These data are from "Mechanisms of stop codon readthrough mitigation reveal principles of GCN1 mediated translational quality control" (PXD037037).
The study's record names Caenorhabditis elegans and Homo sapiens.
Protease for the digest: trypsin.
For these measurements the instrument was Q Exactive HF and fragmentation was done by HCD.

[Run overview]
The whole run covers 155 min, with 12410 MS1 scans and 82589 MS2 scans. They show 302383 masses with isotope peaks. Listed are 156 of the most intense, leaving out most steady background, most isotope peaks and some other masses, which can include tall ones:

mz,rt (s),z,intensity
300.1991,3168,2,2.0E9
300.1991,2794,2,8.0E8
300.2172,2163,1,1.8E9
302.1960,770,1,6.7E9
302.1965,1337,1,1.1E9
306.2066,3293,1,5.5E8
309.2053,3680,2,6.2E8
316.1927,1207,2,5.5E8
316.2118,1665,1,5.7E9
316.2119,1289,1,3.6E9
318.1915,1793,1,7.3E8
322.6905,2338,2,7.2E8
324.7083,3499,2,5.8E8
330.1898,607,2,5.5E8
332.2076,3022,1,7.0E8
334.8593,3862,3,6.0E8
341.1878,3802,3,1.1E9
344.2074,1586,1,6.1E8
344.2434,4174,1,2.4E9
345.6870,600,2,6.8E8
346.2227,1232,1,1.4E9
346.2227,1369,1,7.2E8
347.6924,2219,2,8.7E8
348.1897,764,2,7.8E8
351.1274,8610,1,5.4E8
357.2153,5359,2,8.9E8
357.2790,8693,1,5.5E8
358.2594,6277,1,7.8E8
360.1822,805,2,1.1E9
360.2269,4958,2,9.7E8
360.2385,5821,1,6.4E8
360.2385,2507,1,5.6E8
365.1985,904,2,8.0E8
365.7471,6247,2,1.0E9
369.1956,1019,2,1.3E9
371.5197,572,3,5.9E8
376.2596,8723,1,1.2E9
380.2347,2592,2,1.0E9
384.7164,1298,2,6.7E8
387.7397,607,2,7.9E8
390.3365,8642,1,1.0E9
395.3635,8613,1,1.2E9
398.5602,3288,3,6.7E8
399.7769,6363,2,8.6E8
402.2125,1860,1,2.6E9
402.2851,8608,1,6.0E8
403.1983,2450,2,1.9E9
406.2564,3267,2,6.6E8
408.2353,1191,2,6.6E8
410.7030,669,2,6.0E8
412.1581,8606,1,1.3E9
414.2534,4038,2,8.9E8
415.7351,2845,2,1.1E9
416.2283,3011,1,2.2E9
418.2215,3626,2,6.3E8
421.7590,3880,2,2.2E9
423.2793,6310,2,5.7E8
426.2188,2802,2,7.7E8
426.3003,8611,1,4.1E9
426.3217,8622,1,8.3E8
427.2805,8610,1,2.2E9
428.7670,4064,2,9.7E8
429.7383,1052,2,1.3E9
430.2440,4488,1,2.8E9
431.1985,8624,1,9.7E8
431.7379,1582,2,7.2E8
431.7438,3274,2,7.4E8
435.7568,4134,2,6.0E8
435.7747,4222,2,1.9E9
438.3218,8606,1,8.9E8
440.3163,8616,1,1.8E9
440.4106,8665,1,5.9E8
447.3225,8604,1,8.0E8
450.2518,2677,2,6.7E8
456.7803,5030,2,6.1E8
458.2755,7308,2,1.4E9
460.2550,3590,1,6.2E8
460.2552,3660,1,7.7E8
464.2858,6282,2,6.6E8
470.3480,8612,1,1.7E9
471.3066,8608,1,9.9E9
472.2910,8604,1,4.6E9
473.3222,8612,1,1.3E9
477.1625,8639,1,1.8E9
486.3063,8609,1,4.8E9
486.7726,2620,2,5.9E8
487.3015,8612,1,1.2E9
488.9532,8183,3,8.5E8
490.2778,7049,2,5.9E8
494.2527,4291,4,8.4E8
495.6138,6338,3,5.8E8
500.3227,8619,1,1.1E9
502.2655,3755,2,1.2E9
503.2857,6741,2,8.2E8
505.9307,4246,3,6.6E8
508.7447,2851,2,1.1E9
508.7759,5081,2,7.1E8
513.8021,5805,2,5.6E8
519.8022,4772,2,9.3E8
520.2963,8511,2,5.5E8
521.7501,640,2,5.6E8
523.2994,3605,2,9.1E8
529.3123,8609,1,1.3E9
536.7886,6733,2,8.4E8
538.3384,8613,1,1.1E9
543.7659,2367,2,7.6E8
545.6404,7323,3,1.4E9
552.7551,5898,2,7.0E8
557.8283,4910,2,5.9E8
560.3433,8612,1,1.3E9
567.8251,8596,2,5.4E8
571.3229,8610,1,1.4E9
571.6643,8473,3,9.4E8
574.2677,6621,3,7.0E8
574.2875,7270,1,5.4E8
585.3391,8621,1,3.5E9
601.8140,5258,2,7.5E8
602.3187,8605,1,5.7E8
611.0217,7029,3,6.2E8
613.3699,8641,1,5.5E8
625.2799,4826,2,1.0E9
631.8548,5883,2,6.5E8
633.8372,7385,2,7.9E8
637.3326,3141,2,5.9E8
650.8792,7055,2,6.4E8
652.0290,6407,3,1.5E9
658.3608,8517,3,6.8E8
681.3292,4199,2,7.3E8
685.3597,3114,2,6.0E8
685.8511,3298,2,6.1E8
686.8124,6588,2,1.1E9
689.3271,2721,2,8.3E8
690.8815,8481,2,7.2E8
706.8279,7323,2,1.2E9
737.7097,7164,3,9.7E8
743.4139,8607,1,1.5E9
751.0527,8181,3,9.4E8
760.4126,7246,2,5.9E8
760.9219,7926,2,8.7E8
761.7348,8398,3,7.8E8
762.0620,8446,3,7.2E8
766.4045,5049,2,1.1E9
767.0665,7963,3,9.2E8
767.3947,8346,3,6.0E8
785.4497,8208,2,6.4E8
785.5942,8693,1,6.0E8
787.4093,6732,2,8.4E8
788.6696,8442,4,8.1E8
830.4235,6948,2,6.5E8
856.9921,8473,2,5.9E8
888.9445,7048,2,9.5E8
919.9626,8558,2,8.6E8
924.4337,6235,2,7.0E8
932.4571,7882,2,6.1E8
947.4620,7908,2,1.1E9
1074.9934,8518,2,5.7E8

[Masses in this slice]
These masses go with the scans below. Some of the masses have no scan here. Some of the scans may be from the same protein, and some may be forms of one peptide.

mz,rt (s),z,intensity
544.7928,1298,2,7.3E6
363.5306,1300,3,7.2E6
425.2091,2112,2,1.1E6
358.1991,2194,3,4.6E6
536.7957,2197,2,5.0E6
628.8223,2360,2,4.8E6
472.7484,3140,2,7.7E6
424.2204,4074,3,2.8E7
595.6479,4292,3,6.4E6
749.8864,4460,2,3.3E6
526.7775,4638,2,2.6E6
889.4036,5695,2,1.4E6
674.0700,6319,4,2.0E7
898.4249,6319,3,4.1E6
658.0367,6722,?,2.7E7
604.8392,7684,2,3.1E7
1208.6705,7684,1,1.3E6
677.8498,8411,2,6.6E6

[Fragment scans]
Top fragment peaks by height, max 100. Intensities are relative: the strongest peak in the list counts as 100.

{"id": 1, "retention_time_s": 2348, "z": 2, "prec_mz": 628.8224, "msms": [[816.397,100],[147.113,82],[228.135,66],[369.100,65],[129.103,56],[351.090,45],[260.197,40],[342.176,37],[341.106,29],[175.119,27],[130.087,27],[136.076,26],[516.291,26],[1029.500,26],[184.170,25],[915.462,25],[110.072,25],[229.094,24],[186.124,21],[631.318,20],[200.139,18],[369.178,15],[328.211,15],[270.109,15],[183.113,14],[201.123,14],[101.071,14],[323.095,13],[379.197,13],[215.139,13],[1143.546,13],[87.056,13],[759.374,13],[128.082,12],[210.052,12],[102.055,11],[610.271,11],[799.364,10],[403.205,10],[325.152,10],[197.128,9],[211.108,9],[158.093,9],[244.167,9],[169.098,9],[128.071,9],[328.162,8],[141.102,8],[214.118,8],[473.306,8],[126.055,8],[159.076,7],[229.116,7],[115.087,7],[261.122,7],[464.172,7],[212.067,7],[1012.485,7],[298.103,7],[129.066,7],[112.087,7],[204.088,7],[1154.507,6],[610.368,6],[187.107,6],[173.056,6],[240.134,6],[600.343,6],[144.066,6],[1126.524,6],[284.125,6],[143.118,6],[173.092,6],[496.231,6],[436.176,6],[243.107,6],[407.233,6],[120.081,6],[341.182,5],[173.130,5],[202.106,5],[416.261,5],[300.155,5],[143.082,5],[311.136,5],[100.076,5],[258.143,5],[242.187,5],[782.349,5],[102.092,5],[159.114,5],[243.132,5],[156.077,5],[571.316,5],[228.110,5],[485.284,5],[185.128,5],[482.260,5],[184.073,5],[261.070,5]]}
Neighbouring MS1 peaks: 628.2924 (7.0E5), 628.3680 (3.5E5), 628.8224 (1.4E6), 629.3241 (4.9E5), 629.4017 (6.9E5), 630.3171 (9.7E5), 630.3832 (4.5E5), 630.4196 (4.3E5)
Plausible peptides:
- INNVGQDINNR (0.99)
From: Slit-like 3 protein (CELE_Y53H1B.2, G5EDV7)
Marked peaks:
  87.056 immonium N
  101.071 immonium Q
  112.087 immonium R-NH3
  158.093 y1-NH3
  175.119 y1
  200.139 a2
  211.108 b2-NH3
  228.135 b2
  325.152 b3-NH3
  328.162 int NNV
  342.176 b3
  403.205 y3
  516.291 y4
  631.318 y5
  759.374 y6
  799.364 y7-NH3
  816.397 y7
  915.462 y8
  1012.485 y9-NH3
  1029.500 y9
  1126.524 y10-NH3
  1143.546 y10

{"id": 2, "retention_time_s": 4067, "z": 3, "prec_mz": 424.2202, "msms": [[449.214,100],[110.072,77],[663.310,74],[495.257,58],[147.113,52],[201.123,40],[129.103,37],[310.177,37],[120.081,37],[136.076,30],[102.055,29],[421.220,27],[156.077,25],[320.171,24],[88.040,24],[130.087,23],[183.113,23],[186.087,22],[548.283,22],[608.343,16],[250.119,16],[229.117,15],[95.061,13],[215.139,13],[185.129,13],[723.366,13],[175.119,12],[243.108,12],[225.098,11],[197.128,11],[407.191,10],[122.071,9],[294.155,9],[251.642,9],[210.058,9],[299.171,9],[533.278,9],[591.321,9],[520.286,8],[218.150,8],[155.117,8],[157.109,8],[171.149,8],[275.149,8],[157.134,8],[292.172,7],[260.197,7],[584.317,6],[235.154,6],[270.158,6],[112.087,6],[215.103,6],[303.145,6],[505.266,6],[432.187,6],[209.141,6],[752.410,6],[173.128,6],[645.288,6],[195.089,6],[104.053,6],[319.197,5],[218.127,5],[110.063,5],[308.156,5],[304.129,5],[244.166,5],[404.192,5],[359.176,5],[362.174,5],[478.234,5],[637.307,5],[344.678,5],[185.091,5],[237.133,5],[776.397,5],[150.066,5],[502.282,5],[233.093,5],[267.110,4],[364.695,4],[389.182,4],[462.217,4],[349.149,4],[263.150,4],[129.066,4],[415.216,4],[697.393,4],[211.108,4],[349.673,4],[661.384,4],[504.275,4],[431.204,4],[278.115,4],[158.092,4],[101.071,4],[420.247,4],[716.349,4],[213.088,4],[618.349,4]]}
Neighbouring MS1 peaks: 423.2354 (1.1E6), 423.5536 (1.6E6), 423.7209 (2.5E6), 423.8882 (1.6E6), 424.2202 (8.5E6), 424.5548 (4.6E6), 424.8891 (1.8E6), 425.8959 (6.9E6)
Plausible peptides:
- RYEVDIANYK (0.99)
From: HMG box domain-containing protein (hmg-1.1, G5EFV4)
Marked peaks:
  88.040 immonium D
  102.055 immonium E
  112.087 immonium R-NH3
  129.103 y1-H2O
  130.087 y1-NH3
  136.076 immonium Y
  147.113 y1
  157.134 int IA-CO
  158.092 int AN-CO
  185.129 int IA
  186.087 int AN
  201.123 int EV-CO
  211.108 int EV-H2O
  215.103 int VD
  229.117 int EV
  250.119 int NY-CO
  278.115 int NY
  299.171 int IAN
  303.145 b2-NH3
  310.177 y2
  320.171 b2
  349.149 int ANY
  407.191 y3-NH3
  415.216 b7-H2O²⁺
  421.220 a3
  431.204 b3-H2O
  432.187 b3-NH3
  449.214 b3
  478.234 y4-NH3
  495.257 y4
  520.286 a4
  548.283 b4
  608.343 y5
  663.310 b5
  723.366 y6
  776.397 b6

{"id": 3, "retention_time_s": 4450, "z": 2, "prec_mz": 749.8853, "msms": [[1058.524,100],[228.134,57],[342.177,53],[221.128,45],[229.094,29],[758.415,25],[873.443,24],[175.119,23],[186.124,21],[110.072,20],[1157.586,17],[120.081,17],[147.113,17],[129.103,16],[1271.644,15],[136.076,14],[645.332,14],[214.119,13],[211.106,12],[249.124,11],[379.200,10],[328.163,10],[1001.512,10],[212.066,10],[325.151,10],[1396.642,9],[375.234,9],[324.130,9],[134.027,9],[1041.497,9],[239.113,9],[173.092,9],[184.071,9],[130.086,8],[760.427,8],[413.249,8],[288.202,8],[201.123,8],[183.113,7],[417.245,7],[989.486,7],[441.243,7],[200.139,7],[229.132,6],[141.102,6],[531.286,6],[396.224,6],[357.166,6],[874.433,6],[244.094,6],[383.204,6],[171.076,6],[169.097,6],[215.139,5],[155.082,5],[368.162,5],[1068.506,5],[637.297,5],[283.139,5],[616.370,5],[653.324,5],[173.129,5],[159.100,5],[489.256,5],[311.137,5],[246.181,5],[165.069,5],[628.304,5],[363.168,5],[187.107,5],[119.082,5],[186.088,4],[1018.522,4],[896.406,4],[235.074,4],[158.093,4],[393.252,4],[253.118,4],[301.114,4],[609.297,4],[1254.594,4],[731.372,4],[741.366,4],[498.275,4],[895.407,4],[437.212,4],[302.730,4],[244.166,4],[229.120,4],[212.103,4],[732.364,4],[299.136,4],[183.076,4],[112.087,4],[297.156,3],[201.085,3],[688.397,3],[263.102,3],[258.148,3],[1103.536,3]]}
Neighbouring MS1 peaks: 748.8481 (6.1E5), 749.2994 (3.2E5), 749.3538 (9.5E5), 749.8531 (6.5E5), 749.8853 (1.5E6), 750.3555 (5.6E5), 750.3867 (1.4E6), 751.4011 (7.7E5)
Compared with scan 1, the neutral mass is about 242.13 Da heavier. The peaks in common include that scan's b2 and b3. Moved by the same mass: that scan's y1 to 417.245 (y3 here), y3 to 645.332 (y5 here), y4 to 758.415 (y6 here), y5 to 873.443 (y7 here), y6 to 1001.512 (y8 here).
Plausible peptides:
- INNVGQDINNRLE (0.99)
From: Slit-like 3 protein (CELE_Y53H1B.2, G5EDV7)
Marked peaks:
  112.087 immonium R-NH3
  200.139 a2
  211.106 b2-NH3
  228.134 b2
  301.114 int GQD
  325.151 b3-NH3
  328.163 int NNV
  342.177 b3
  413.249 a4
  417.245 y3
  441.243 b4
  498.275 b5
  531.286 y4
  609.297 b6-NH3
  628.304 y5-NH3
  645.332 y5
  741.366 b7
  758.415 y6
  873.443 y7
  1001.512 y8
  1041.497 y9-NH3
  1058.524 y9
  1157.586 y10
  1254.594 y11-NH3
  1271.644 y11

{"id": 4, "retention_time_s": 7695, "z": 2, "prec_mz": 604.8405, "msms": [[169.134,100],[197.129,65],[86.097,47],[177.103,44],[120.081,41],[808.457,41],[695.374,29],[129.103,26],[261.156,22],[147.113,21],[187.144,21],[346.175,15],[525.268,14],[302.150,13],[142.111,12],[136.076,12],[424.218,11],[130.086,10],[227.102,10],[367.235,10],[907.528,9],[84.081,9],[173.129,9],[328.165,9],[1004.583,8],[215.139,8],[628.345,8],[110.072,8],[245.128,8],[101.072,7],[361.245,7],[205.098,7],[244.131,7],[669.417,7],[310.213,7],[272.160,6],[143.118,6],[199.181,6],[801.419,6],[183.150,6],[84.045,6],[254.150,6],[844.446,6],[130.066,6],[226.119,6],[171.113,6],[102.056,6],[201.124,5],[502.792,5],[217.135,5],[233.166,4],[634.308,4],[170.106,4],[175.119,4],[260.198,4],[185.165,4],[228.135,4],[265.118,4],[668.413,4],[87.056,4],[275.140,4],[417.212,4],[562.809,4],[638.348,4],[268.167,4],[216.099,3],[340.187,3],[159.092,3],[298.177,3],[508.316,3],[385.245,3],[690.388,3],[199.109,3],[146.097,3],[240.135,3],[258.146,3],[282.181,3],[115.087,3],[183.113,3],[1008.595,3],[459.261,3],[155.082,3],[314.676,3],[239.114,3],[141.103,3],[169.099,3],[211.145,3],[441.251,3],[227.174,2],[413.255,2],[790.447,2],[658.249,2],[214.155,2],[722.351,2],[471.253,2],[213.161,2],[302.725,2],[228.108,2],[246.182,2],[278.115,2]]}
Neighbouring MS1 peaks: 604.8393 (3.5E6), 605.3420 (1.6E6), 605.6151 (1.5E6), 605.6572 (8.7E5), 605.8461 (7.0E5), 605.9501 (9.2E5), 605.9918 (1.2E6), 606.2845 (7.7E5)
Plausible peptides:
- GFPVIGLTYNK (0.99)
From: Slit-like 3 protein (CELE_Y53H1B.2, G5EDV7)
Marked peaks:
  84.081 immonium K-NH3
  86.097 immonium L/I
  87.056 immonium N
  120.081 immonium F
  129.103 y1-H2O
  130.086 y1-NH3
  136.076 immonium Y
  147.113 y1
  177.103 a2
  205.098 b2
  244.131 y2-NH3
  254.150 int GLT-H2O
  261.156 y2
  272.160 int GLT
  302.150 b3
  310.213 int PVI
  367.235 int PVIG
  385.245 int IGLT
  424.218 y3
  502.792 y9²⁺
  525.268 y4
  638.348 y5
  695.374 y6
  790.447 y7-H2O
  808.457 y7
  907.528 y8
  1004.583 y9

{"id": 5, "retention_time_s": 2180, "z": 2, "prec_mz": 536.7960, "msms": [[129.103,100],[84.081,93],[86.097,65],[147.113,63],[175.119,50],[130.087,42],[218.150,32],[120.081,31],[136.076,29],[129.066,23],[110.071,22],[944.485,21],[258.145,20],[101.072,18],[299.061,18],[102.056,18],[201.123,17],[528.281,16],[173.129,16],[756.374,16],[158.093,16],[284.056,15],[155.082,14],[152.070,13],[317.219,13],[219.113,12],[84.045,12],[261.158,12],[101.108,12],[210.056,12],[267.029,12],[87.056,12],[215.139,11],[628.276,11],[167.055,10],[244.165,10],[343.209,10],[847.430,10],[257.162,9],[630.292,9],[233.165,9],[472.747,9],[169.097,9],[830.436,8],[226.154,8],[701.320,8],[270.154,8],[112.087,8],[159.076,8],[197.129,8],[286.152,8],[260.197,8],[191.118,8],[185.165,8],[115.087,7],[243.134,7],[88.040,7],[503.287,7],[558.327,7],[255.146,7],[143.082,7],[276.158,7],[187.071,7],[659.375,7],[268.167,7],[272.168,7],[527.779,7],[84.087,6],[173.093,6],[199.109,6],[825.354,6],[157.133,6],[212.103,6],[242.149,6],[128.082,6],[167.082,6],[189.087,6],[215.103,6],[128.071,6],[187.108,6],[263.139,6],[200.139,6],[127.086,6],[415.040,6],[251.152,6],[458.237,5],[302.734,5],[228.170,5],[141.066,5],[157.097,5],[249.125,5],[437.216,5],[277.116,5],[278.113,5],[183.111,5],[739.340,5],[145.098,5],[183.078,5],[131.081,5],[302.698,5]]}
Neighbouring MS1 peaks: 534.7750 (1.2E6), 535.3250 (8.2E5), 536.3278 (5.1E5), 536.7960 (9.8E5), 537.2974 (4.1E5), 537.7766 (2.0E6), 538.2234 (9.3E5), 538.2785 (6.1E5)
Plausible peptides:
- KPGMGVADVAK (0.99)
From: HMG box domain-containing protein (hmg-1.1, G5EFV4)
Marked peaks:
  84.081 immonium K-NH3
  88.040 immonium D
  101.108 a1
  129.103 y1-H2O
  130.087 y1-NH3
  147.113 y1
  200.139 y2-H2O
  201.123 y2-NH3
  218.150 y2
  226.154 b2
  317.219 y3
  472.747 y10²⁺
  503.287 y5
  527.779 p-H2O²⁺
  528.281 p-NH3²⁺
  659.375 y7
  739.340 b8-NH3
  756.374 b8
  847.430 y9
  944.485 y10

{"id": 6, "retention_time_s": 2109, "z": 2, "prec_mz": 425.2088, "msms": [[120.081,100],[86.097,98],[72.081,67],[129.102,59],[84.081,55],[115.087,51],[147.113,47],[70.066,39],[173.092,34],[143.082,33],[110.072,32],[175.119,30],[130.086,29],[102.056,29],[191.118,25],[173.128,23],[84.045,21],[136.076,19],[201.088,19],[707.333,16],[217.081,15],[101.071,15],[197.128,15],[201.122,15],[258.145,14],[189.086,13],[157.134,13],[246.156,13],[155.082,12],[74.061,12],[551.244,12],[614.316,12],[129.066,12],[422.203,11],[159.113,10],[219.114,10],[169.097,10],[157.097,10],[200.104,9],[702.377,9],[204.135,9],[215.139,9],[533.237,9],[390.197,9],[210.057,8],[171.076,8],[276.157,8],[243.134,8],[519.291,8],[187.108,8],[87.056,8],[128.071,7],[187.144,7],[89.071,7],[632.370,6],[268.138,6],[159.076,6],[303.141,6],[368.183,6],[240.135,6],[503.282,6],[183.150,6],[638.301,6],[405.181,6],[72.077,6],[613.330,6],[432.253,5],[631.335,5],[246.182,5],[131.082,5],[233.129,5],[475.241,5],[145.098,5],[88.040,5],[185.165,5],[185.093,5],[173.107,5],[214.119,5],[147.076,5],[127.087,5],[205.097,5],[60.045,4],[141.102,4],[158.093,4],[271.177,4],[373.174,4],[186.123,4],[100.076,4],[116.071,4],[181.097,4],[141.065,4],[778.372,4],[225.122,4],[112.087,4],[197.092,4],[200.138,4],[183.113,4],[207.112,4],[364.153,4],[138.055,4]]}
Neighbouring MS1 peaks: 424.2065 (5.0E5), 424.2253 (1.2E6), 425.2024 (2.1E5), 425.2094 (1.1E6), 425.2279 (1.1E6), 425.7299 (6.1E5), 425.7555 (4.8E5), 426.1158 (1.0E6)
Plausible peptides:
- AAGVEW[Dioxidation]GK (0.90)
From: HMG box domain-containing protein (hmg-1.1, G5EFV4)
Marked peaks:
  72.081 immonium V
  84.045 immonium E-H2O
  84.081 immonium K-NH3
  102.056 immonium E
  115.087 a2
  129.102 y1-H2O
  130.086 y1-NH3
  143.082 b2
  147.113 y1
  186.123 y2-H2O
  187.108 y2-NH3
  200.104 b3
  204.135 y2
  405.181 y3-NH3
  422.203 y3
  533.237 y4-H2O
  551.244 y4
  707.333 y6
  778.372 y7

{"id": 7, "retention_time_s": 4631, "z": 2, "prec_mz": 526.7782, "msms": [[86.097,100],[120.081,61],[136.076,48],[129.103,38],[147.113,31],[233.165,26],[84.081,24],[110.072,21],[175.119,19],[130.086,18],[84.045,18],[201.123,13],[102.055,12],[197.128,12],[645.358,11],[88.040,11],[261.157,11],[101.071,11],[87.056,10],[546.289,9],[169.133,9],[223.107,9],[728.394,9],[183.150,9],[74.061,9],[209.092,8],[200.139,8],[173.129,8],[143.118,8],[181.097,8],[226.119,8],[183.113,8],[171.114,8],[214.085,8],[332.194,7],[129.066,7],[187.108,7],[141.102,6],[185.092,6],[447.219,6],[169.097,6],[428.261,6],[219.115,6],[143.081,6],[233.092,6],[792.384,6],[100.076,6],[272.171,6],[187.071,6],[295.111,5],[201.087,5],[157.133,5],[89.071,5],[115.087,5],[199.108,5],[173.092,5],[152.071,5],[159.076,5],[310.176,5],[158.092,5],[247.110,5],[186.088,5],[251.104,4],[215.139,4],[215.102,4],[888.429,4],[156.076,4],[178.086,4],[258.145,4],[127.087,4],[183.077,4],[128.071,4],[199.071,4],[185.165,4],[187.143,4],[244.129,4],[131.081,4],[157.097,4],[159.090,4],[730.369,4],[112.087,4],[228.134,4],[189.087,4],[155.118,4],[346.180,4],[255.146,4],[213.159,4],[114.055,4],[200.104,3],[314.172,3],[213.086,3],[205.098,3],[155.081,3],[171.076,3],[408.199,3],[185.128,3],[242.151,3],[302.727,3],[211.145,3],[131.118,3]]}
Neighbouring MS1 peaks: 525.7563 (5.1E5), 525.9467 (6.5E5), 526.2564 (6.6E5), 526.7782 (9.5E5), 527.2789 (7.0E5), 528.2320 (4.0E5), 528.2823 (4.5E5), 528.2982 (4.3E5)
Plausible peptides:
- LFM[Oxidation]VVDANK (0.99)
From: Large neutral amino acids transporter small subunit 1 (aat-3, A0A0K3AVL7)
Marked peaks:
  84.081 immonium K-NH3
  86.097 immonium L/I
  87.056 immonium N
  88.040 immonium D
  120.081 immonium F
  129.103 y1-H2O
  130.086 y1-NH3
  147.113 y1
  233.165 a2
  244.129 y2-NH3
  261.157 b2
  314.172 y6-H2O²⁺
  332.194 y3
  346.180 int M[Oxidation]VV
  408.199 b3
  447.219 y4
  546.289 y5
  645.358 y6
  728.394 y7-CH4SO
  888.429 b8-H2O

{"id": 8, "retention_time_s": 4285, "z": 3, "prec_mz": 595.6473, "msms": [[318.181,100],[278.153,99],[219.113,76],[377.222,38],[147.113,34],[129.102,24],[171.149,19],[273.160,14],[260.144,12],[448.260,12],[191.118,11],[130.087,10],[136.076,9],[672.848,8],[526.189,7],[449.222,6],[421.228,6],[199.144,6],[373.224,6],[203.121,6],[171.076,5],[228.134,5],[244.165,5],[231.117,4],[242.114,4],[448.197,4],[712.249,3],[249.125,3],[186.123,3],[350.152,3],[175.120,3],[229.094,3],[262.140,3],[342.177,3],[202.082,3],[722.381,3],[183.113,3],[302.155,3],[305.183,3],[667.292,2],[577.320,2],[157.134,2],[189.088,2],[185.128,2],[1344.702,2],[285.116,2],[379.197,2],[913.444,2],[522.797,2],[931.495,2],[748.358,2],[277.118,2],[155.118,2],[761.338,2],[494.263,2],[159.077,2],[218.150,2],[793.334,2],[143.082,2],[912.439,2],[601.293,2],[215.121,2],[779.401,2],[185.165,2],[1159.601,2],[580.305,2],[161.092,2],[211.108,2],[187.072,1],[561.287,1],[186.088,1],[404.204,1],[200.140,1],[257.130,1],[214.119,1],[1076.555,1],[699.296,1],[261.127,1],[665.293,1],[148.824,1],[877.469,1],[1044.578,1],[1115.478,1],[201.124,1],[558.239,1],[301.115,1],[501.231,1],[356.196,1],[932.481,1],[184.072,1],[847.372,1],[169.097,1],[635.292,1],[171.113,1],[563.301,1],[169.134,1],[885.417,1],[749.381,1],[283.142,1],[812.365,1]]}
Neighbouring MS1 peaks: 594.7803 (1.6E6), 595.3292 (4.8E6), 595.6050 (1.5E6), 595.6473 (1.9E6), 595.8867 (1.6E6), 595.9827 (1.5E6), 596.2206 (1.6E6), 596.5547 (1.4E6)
Against scan 3, the neutral mass is about 286.16 Da heavier. Shared peaks include that scan's b2 and b3. Moved by the same mass: scan 3's y5 to 931.495 (y8 here), y6 to 1044.578 (y9 here), y7 to 1159.601 (y10 here), y9 to 1344.702 (y12 here).
Plausible peptides:
- INNVGQDINNRLESAK (0.90)
From: Slit-like 3 protein (CELE_Y53H1B.2, G5EDV7)
Marked peaks:
  129.102 y1-H2O
  130.087 y1-NH3
  147.113 y1
  200.140 a2
  201.124 y2-NH3
  211.108 b2-NH3
  218.150 y2
  228.134 b2
  305.183 y3
  342.177 b3
  522.797 y9²⁺
  580.305 y10²⁺
  672.848 y12²⁺
  722.381 y13²⁺
  779.401 y14²⁺
  931.495 y8
  1044.578 y9
  1159.601 y10
  1344.702 y12

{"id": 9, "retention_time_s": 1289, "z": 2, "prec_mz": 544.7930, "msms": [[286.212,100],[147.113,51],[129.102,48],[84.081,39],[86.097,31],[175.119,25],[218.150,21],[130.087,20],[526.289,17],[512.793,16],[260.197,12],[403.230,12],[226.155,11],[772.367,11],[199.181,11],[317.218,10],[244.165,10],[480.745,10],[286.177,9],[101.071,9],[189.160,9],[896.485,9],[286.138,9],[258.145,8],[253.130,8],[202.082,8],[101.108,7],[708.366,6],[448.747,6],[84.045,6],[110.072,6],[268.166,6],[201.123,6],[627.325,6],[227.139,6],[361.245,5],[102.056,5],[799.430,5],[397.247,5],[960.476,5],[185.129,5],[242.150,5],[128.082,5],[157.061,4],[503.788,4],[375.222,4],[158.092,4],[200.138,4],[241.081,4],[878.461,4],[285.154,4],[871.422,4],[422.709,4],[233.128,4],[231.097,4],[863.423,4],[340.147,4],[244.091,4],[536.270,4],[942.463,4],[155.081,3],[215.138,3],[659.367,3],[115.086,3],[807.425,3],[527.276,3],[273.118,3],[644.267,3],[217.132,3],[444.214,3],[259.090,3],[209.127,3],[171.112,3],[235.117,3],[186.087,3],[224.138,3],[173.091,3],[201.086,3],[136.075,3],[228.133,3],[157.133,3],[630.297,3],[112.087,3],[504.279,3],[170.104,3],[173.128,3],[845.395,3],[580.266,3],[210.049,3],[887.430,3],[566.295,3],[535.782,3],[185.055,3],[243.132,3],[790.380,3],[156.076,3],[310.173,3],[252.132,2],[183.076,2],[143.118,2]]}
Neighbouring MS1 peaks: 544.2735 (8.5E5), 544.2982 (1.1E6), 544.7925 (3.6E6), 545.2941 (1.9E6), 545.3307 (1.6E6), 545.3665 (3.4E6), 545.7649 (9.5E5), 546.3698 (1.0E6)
Against scan 5, the neutral mass is about 15.99 Da heavier. Recurring here: scan 5's b2, y1, y2, y3 and y7. Moved by the same mass, divided by the ion's charge: that scan's b8 to 772.367, y9 to 863.423, y10 to 960.476, y10²⁺ to 480.745.
Plausible peptides:
- KPGM[Oxidation]GVADVAK (0.99)
From: HMG box domain-containing protein (hmg-1.1, G5EFV4)
Marked peaks:
  84.081 immonium K-NH3
  101.108 a1
  129.102 y1-H2O
  130.087 y1-NH3
  147.113 y1
  200.138 y2-H2O
  201.123 y2-NH3
  209.127 b2-NH3
  218.150 y2
  226.155 b2
  228.133 int GVA
  235.117 b5-H2O²⁺
  286.138 int VAD
  317.218 y3
  448.747 y10-CH4SO²⁺
  480.745 y10²⁺
  512.793 p-CH4SO²⁺
  535.782 p-H2O²⁺
  536.270 p-NH3²⁺
  659.367 y7
  708.366 b8-CH4SO
  772.367 b8
  799.430 y9-CH4SO
  863.423 y9
  871.422 b9
  896.485 y10-CH4SO
  942.463 b10
  960.476 y10

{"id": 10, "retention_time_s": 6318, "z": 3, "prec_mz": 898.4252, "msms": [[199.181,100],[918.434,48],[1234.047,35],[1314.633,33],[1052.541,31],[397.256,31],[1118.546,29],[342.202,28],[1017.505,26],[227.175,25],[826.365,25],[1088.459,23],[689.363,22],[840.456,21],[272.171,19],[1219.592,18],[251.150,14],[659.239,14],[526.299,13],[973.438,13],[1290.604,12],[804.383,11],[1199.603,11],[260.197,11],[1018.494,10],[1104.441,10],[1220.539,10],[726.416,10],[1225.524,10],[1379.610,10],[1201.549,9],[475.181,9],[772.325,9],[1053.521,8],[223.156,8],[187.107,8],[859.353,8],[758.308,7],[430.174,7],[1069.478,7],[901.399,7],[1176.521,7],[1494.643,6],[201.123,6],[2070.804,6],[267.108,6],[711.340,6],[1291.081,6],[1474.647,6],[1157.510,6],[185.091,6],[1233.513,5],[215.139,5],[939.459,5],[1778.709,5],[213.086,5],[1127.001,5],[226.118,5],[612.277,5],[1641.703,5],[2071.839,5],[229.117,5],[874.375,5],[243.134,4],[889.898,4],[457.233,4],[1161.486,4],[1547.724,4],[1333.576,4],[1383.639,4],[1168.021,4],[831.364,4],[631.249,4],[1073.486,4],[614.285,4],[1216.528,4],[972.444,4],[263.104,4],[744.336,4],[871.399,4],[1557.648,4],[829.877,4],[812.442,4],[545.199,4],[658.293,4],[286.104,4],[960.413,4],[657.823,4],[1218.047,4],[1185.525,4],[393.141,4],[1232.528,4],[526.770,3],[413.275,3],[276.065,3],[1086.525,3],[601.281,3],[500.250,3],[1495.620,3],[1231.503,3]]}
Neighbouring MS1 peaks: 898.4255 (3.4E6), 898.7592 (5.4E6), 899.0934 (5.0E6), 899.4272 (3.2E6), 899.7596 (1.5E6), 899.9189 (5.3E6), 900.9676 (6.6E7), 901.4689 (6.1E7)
Plausible peptides:
- IIDVERNPDFDC[Carbamidomethyl]TTVNDYEHIK (0.99)
From: Slit-like 3 protein (CELE_Y53H1B.2, G5EDV7)
Marked peaks:
  185.091 int PD-CO
  199.181 a2
  201.123 int TV
  213.086 int PD
  223.156 int HI-CO
  227.175 b2
  229.117 int ID
  251.150 int HI
  260.197 y2
  263.104 int DF
  267.108 int EH
  276.065 int DC[Carbamidomethyl]
  342.202 b3
  393.141 int NDY
  397.256 y3
  430.174 int YEH
  475.181 int PDFD
  500.250 y8-H2O²⁺
  526.299 y4
  526.770 b9²⁺
  545.199 int DYEH
  657.823 b11²⁺
  689.363 y5
  726.416 b6
  804.383 y6
  829.877 b14-H2O²⁺
  840.456 b7
  901.399 y7-NH3
  918.434 y7
  1017.505 y8
  1052.541 b9
  1118.546 y9
  1127.001 y18²⁺
  1168.021 y19-NH3²⁺
  1176.521 y19²⁺
  1199.603 b10
  1219.592 y10
  1225.524 y20-NH3²⁺
  1234.047 y20²⁺
  1290.604 y21²⁺
  1314.633 b11
  1379.610 y11
  1474.647 b12
  1494.643 y12
  1641.703 y13

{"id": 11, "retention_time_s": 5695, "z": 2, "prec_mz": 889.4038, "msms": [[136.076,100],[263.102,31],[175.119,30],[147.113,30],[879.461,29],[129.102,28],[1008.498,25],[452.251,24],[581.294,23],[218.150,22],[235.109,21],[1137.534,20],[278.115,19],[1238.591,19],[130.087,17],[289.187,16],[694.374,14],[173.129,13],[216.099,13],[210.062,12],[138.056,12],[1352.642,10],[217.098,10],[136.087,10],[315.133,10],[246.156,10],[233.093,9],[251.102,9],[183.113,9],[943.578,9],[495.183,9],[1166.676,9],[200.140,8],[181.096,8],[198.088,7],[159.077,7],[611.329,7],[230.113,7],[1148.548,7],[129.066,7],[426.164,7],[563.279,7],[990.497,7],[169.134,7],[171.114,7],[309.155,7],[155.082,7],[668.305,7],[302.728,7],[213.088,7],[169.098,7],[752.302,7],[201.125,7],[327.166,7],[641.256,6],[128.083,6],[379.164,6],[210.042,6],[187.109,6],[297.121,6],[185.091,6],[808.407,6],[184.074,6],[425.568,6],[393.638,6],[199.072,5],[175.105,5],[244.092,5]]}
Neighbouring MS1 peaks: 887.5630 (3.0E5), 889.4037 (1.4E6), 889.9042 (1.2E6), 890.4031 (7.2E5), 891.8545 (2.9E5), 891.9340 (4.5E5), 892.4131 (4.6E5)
Plausible peptides:
- FDYNTEEGQLEYAAK (0.99)
From: Choline/carnitine acyltransferase domain-containing protein (B0395.3, Q17499)
Marked peaks:
  129.102 y1-H2O
  130.087 y1-NH3
  136.076 immonium Y
  147.113 y1
  198.088 int NT-H2O
  200.140 y2-H2O
  201.125 y2-NH3
  216.099 int NT
  218.150 y2
  235.109 a2
  263.102 b2
  278.115 int YN
  289.187 y3
  297.121 int EGQ-H2O
  315.133 int EGQ
  379.164 int YNT
  426.164 b3
  452.251 y4
  563.279 y5-H2O
  581.294 y5
  641.256 b5
  668.305 y12-NH3²⁺
  694.374 y6
  879.461 y8
  990.497 y9-H2O
  1008.498 y9
  1137.534 y10
  1238.591 y11
  1352.642 y12

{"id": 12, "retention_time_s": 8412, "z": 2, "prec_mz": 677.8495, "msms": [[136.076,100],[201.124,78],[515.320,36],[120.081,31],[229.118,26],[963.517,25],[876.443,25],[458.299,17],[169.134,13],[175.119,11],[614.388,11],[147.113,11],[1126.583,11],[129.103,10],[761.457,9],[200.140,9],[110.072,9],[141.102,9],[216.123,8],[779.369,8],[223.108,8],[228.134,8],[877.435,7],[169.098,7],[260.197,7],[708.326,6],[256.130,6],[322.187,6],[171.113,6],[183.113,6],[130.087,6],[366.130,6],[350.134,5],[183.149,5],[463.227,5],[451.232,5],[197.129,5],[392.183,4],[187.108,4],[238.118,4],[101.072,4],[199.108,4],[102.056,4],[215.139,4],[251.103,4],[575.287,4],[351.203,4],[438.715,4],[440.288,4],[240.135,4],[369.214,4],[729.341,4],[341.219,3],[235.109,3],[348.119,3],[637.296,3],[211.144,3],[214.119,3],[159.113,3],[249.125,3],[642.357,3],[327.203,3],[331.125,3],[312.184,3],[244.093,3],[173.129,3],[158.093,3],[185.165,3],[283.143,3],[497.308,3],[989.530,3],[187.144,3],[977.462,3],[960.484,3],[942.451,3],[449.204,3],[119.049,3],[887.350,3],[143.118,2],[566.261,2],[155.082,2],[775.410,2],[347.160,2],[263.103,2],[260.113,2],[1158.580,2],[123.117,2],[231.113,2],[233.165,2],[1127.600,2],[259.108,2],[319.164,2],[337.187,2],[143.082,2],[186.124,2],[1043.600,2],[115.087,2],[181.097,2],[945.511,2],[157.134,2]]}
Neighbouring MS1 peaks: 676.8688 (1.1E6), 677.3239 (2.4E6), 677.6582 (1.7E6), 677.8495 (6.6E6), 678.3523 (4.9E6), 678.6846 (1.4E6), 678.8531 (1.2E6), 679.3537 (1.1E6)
Plausible peptides:
- DLYSDFVGPTLK (0.99)
From: Cell death-related nuclease 6 (crn-6, P34508)
Marked peaks:
  120.081 immonium F
  129.103 y1-H2O
  130.087 y1-NH3
  136.076 immonium Y
  147.113 y1
  155.082 int GP
  171.113 int PT-CO
  181.097 int PT-H2O
  187.144 int TL-CO
  197.129 int TL-H2O
  199.108 int PT
  201.124 a2
  215.139 int TL
  223.108 int YS-CO
  229.118 b2
  235.109 int DF-CO
  238.118 int GPT-H2O
  251.103 int YS
  256.130 int GPT
  260.197 y2
  263.103 int DF
  348.119 int YSD-H2O
  350.134 int SDF
  366.130 int YSD
  369.214 int GPTL
  392.183 b3
  440.288 y4-H2O
  449.204 int SDFV
  458.299 y4
  497.308 y5-H2O
  515.320 y5
  614.388 y6
  761.457 y7
  945.511 y9-H2O
  963.517 y9
  1126.583 y10

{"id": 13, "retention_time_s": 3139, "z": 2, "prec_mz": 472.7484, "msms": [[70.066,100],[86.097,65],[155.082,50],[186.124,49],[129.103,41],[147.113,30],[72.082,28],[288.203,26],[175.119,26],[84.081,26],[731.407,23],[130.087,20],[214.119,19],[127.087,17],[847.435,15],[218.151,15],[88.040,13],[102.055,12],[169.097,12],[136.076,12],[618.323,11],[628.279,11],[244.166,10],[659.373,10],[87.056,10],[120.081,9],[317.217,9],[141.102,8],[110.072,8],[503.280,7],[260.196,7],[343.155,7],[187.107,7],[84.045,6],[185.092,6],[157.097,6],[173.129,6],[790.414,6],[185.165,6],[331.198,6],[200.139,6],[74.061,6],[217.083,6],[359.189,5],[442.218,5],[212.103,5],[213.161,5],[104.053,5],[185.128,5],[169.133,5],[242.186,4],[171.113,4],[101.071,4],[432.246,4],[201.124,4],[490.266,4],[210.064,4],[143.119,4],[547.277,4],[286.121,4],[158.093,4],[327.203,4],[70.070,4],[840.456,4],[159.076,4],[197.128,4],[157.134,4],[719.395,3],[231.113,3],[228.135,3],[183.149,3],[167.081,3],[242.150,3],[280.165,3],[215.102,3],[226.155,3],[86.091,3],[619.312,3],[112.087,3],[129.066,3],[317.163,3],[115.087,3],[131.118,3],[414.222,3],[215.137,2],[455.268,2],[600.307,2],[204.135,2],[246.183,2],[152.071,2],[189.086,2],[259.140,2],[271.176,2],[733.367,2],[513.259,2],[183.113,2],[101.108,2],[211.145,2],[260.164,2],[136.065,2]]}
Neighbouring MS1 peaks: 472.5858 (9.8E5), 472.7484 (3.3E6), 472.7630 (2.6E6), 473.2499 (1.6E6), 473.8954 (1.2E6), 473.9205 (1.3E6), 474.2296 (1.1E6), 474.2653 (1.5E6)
Compared with scan 5, the neutral mass is about 128.10 Da lighter. Shared peaks include scan 5's y1, y2, y3, y5, y7 and y9. Moved by the same mass: that scan's b8 to 628.279 (b7 here).
Plausible peptides:
- PGMGVADVAK (0.99)
From: HMG box domain-containing protein (hmg-1.1, G5EFV4)
Marked peaks:
  70.066 immonium P
  72.082 immonium V
  84.081 immonium K-NH3
  88.040 immonium D
  101.108 immonium K
  104.053 immonium M
  127.087 a2
  129.103 y1-H2O
  130.087 y1-NH3
  147.113 y1
  155.082 b2
  200.139 y2-H2O
  201.124 y2-NH3
  218.151 y2
  228.135 int GVA
  286.121 b3
  317.217 y3
  432.246 y4
  442.218 b5
  503.280 y5
  628.279 b7
  659.373 y7
  790.414 y8
  847.435 y9

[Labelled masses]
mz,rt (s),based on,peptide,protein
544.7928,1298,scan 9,KPGM[Oxidation]GVADVAK,hmg-1.1
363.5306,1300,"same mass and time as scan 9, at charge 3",KPGM[Oxidation]GVADVAK,hmg-1.1
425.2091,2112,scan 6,AAGVEW[Dioxidation]GK,hmg-1.1
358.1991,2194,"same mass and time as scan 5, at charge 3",KPGMGVADVAK,hmg-1.1
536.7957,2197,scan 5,KPGMGVADVAK,hmg-1.1
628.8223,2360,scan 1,INNVGQDINNR,Slit-like 3 protein (G5EDV7)
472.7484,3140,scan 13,PGMGVADVAK,hmg-1.1
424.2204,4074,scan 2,RYEVDIANYK,hmg-1.1
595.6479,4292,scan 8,INNVGQDINNRLESAK,Slit-like 3 protein (G5EDV7)
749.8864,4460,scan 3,INNVGQDINNRLE,Slit-like 3 protein (G5EDV7)
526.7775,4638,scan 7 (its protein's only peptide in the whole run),LFM[Oxidation]VVDANK,aat-3 (rests on one peptide)
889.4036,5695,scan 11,FDYNTEEGQLEYAAK,Choline/carnitine acyltransferase domain-containing protein (Q17499)
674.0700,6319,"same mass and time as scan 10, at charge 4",IIDVERNPDFDC[Carbamidomethyl]TTVNDYEHIK,Slit-like 3 protein (G5EDV7)
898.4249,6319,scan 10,IIDVERNPDFDC[Carbamidomethyl]TTVNDYEHIK,Slit-like 3 protein (G5EDV7)
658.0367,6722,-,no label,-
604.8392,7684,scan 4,GFPVIGLTYNK,Slit-like 3 protein (G5EDV7)
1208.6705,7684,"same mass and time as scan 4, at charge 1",GFPVIGLTYNK,Slit-like 3 protein (G5EDV7)
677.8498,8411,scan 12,DLYSDFVGPTLK,crn-6

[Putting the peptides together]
- Scans 1, 3, 4, 8 and 10: 5 peptides of Slit-like 3 protein (CELE_Y53H1B.2, G5EDV7). These scans cover residues 54-64, 83-104 and 180-195 of its 222 residues.
- Scans 2, 5, 6, 9 and 13: 4 peptides of HMG box domain-containing protein (hmg-1.1, G5EFV4). These scans cover residues 48-66 and 83-92 of its 95 residues.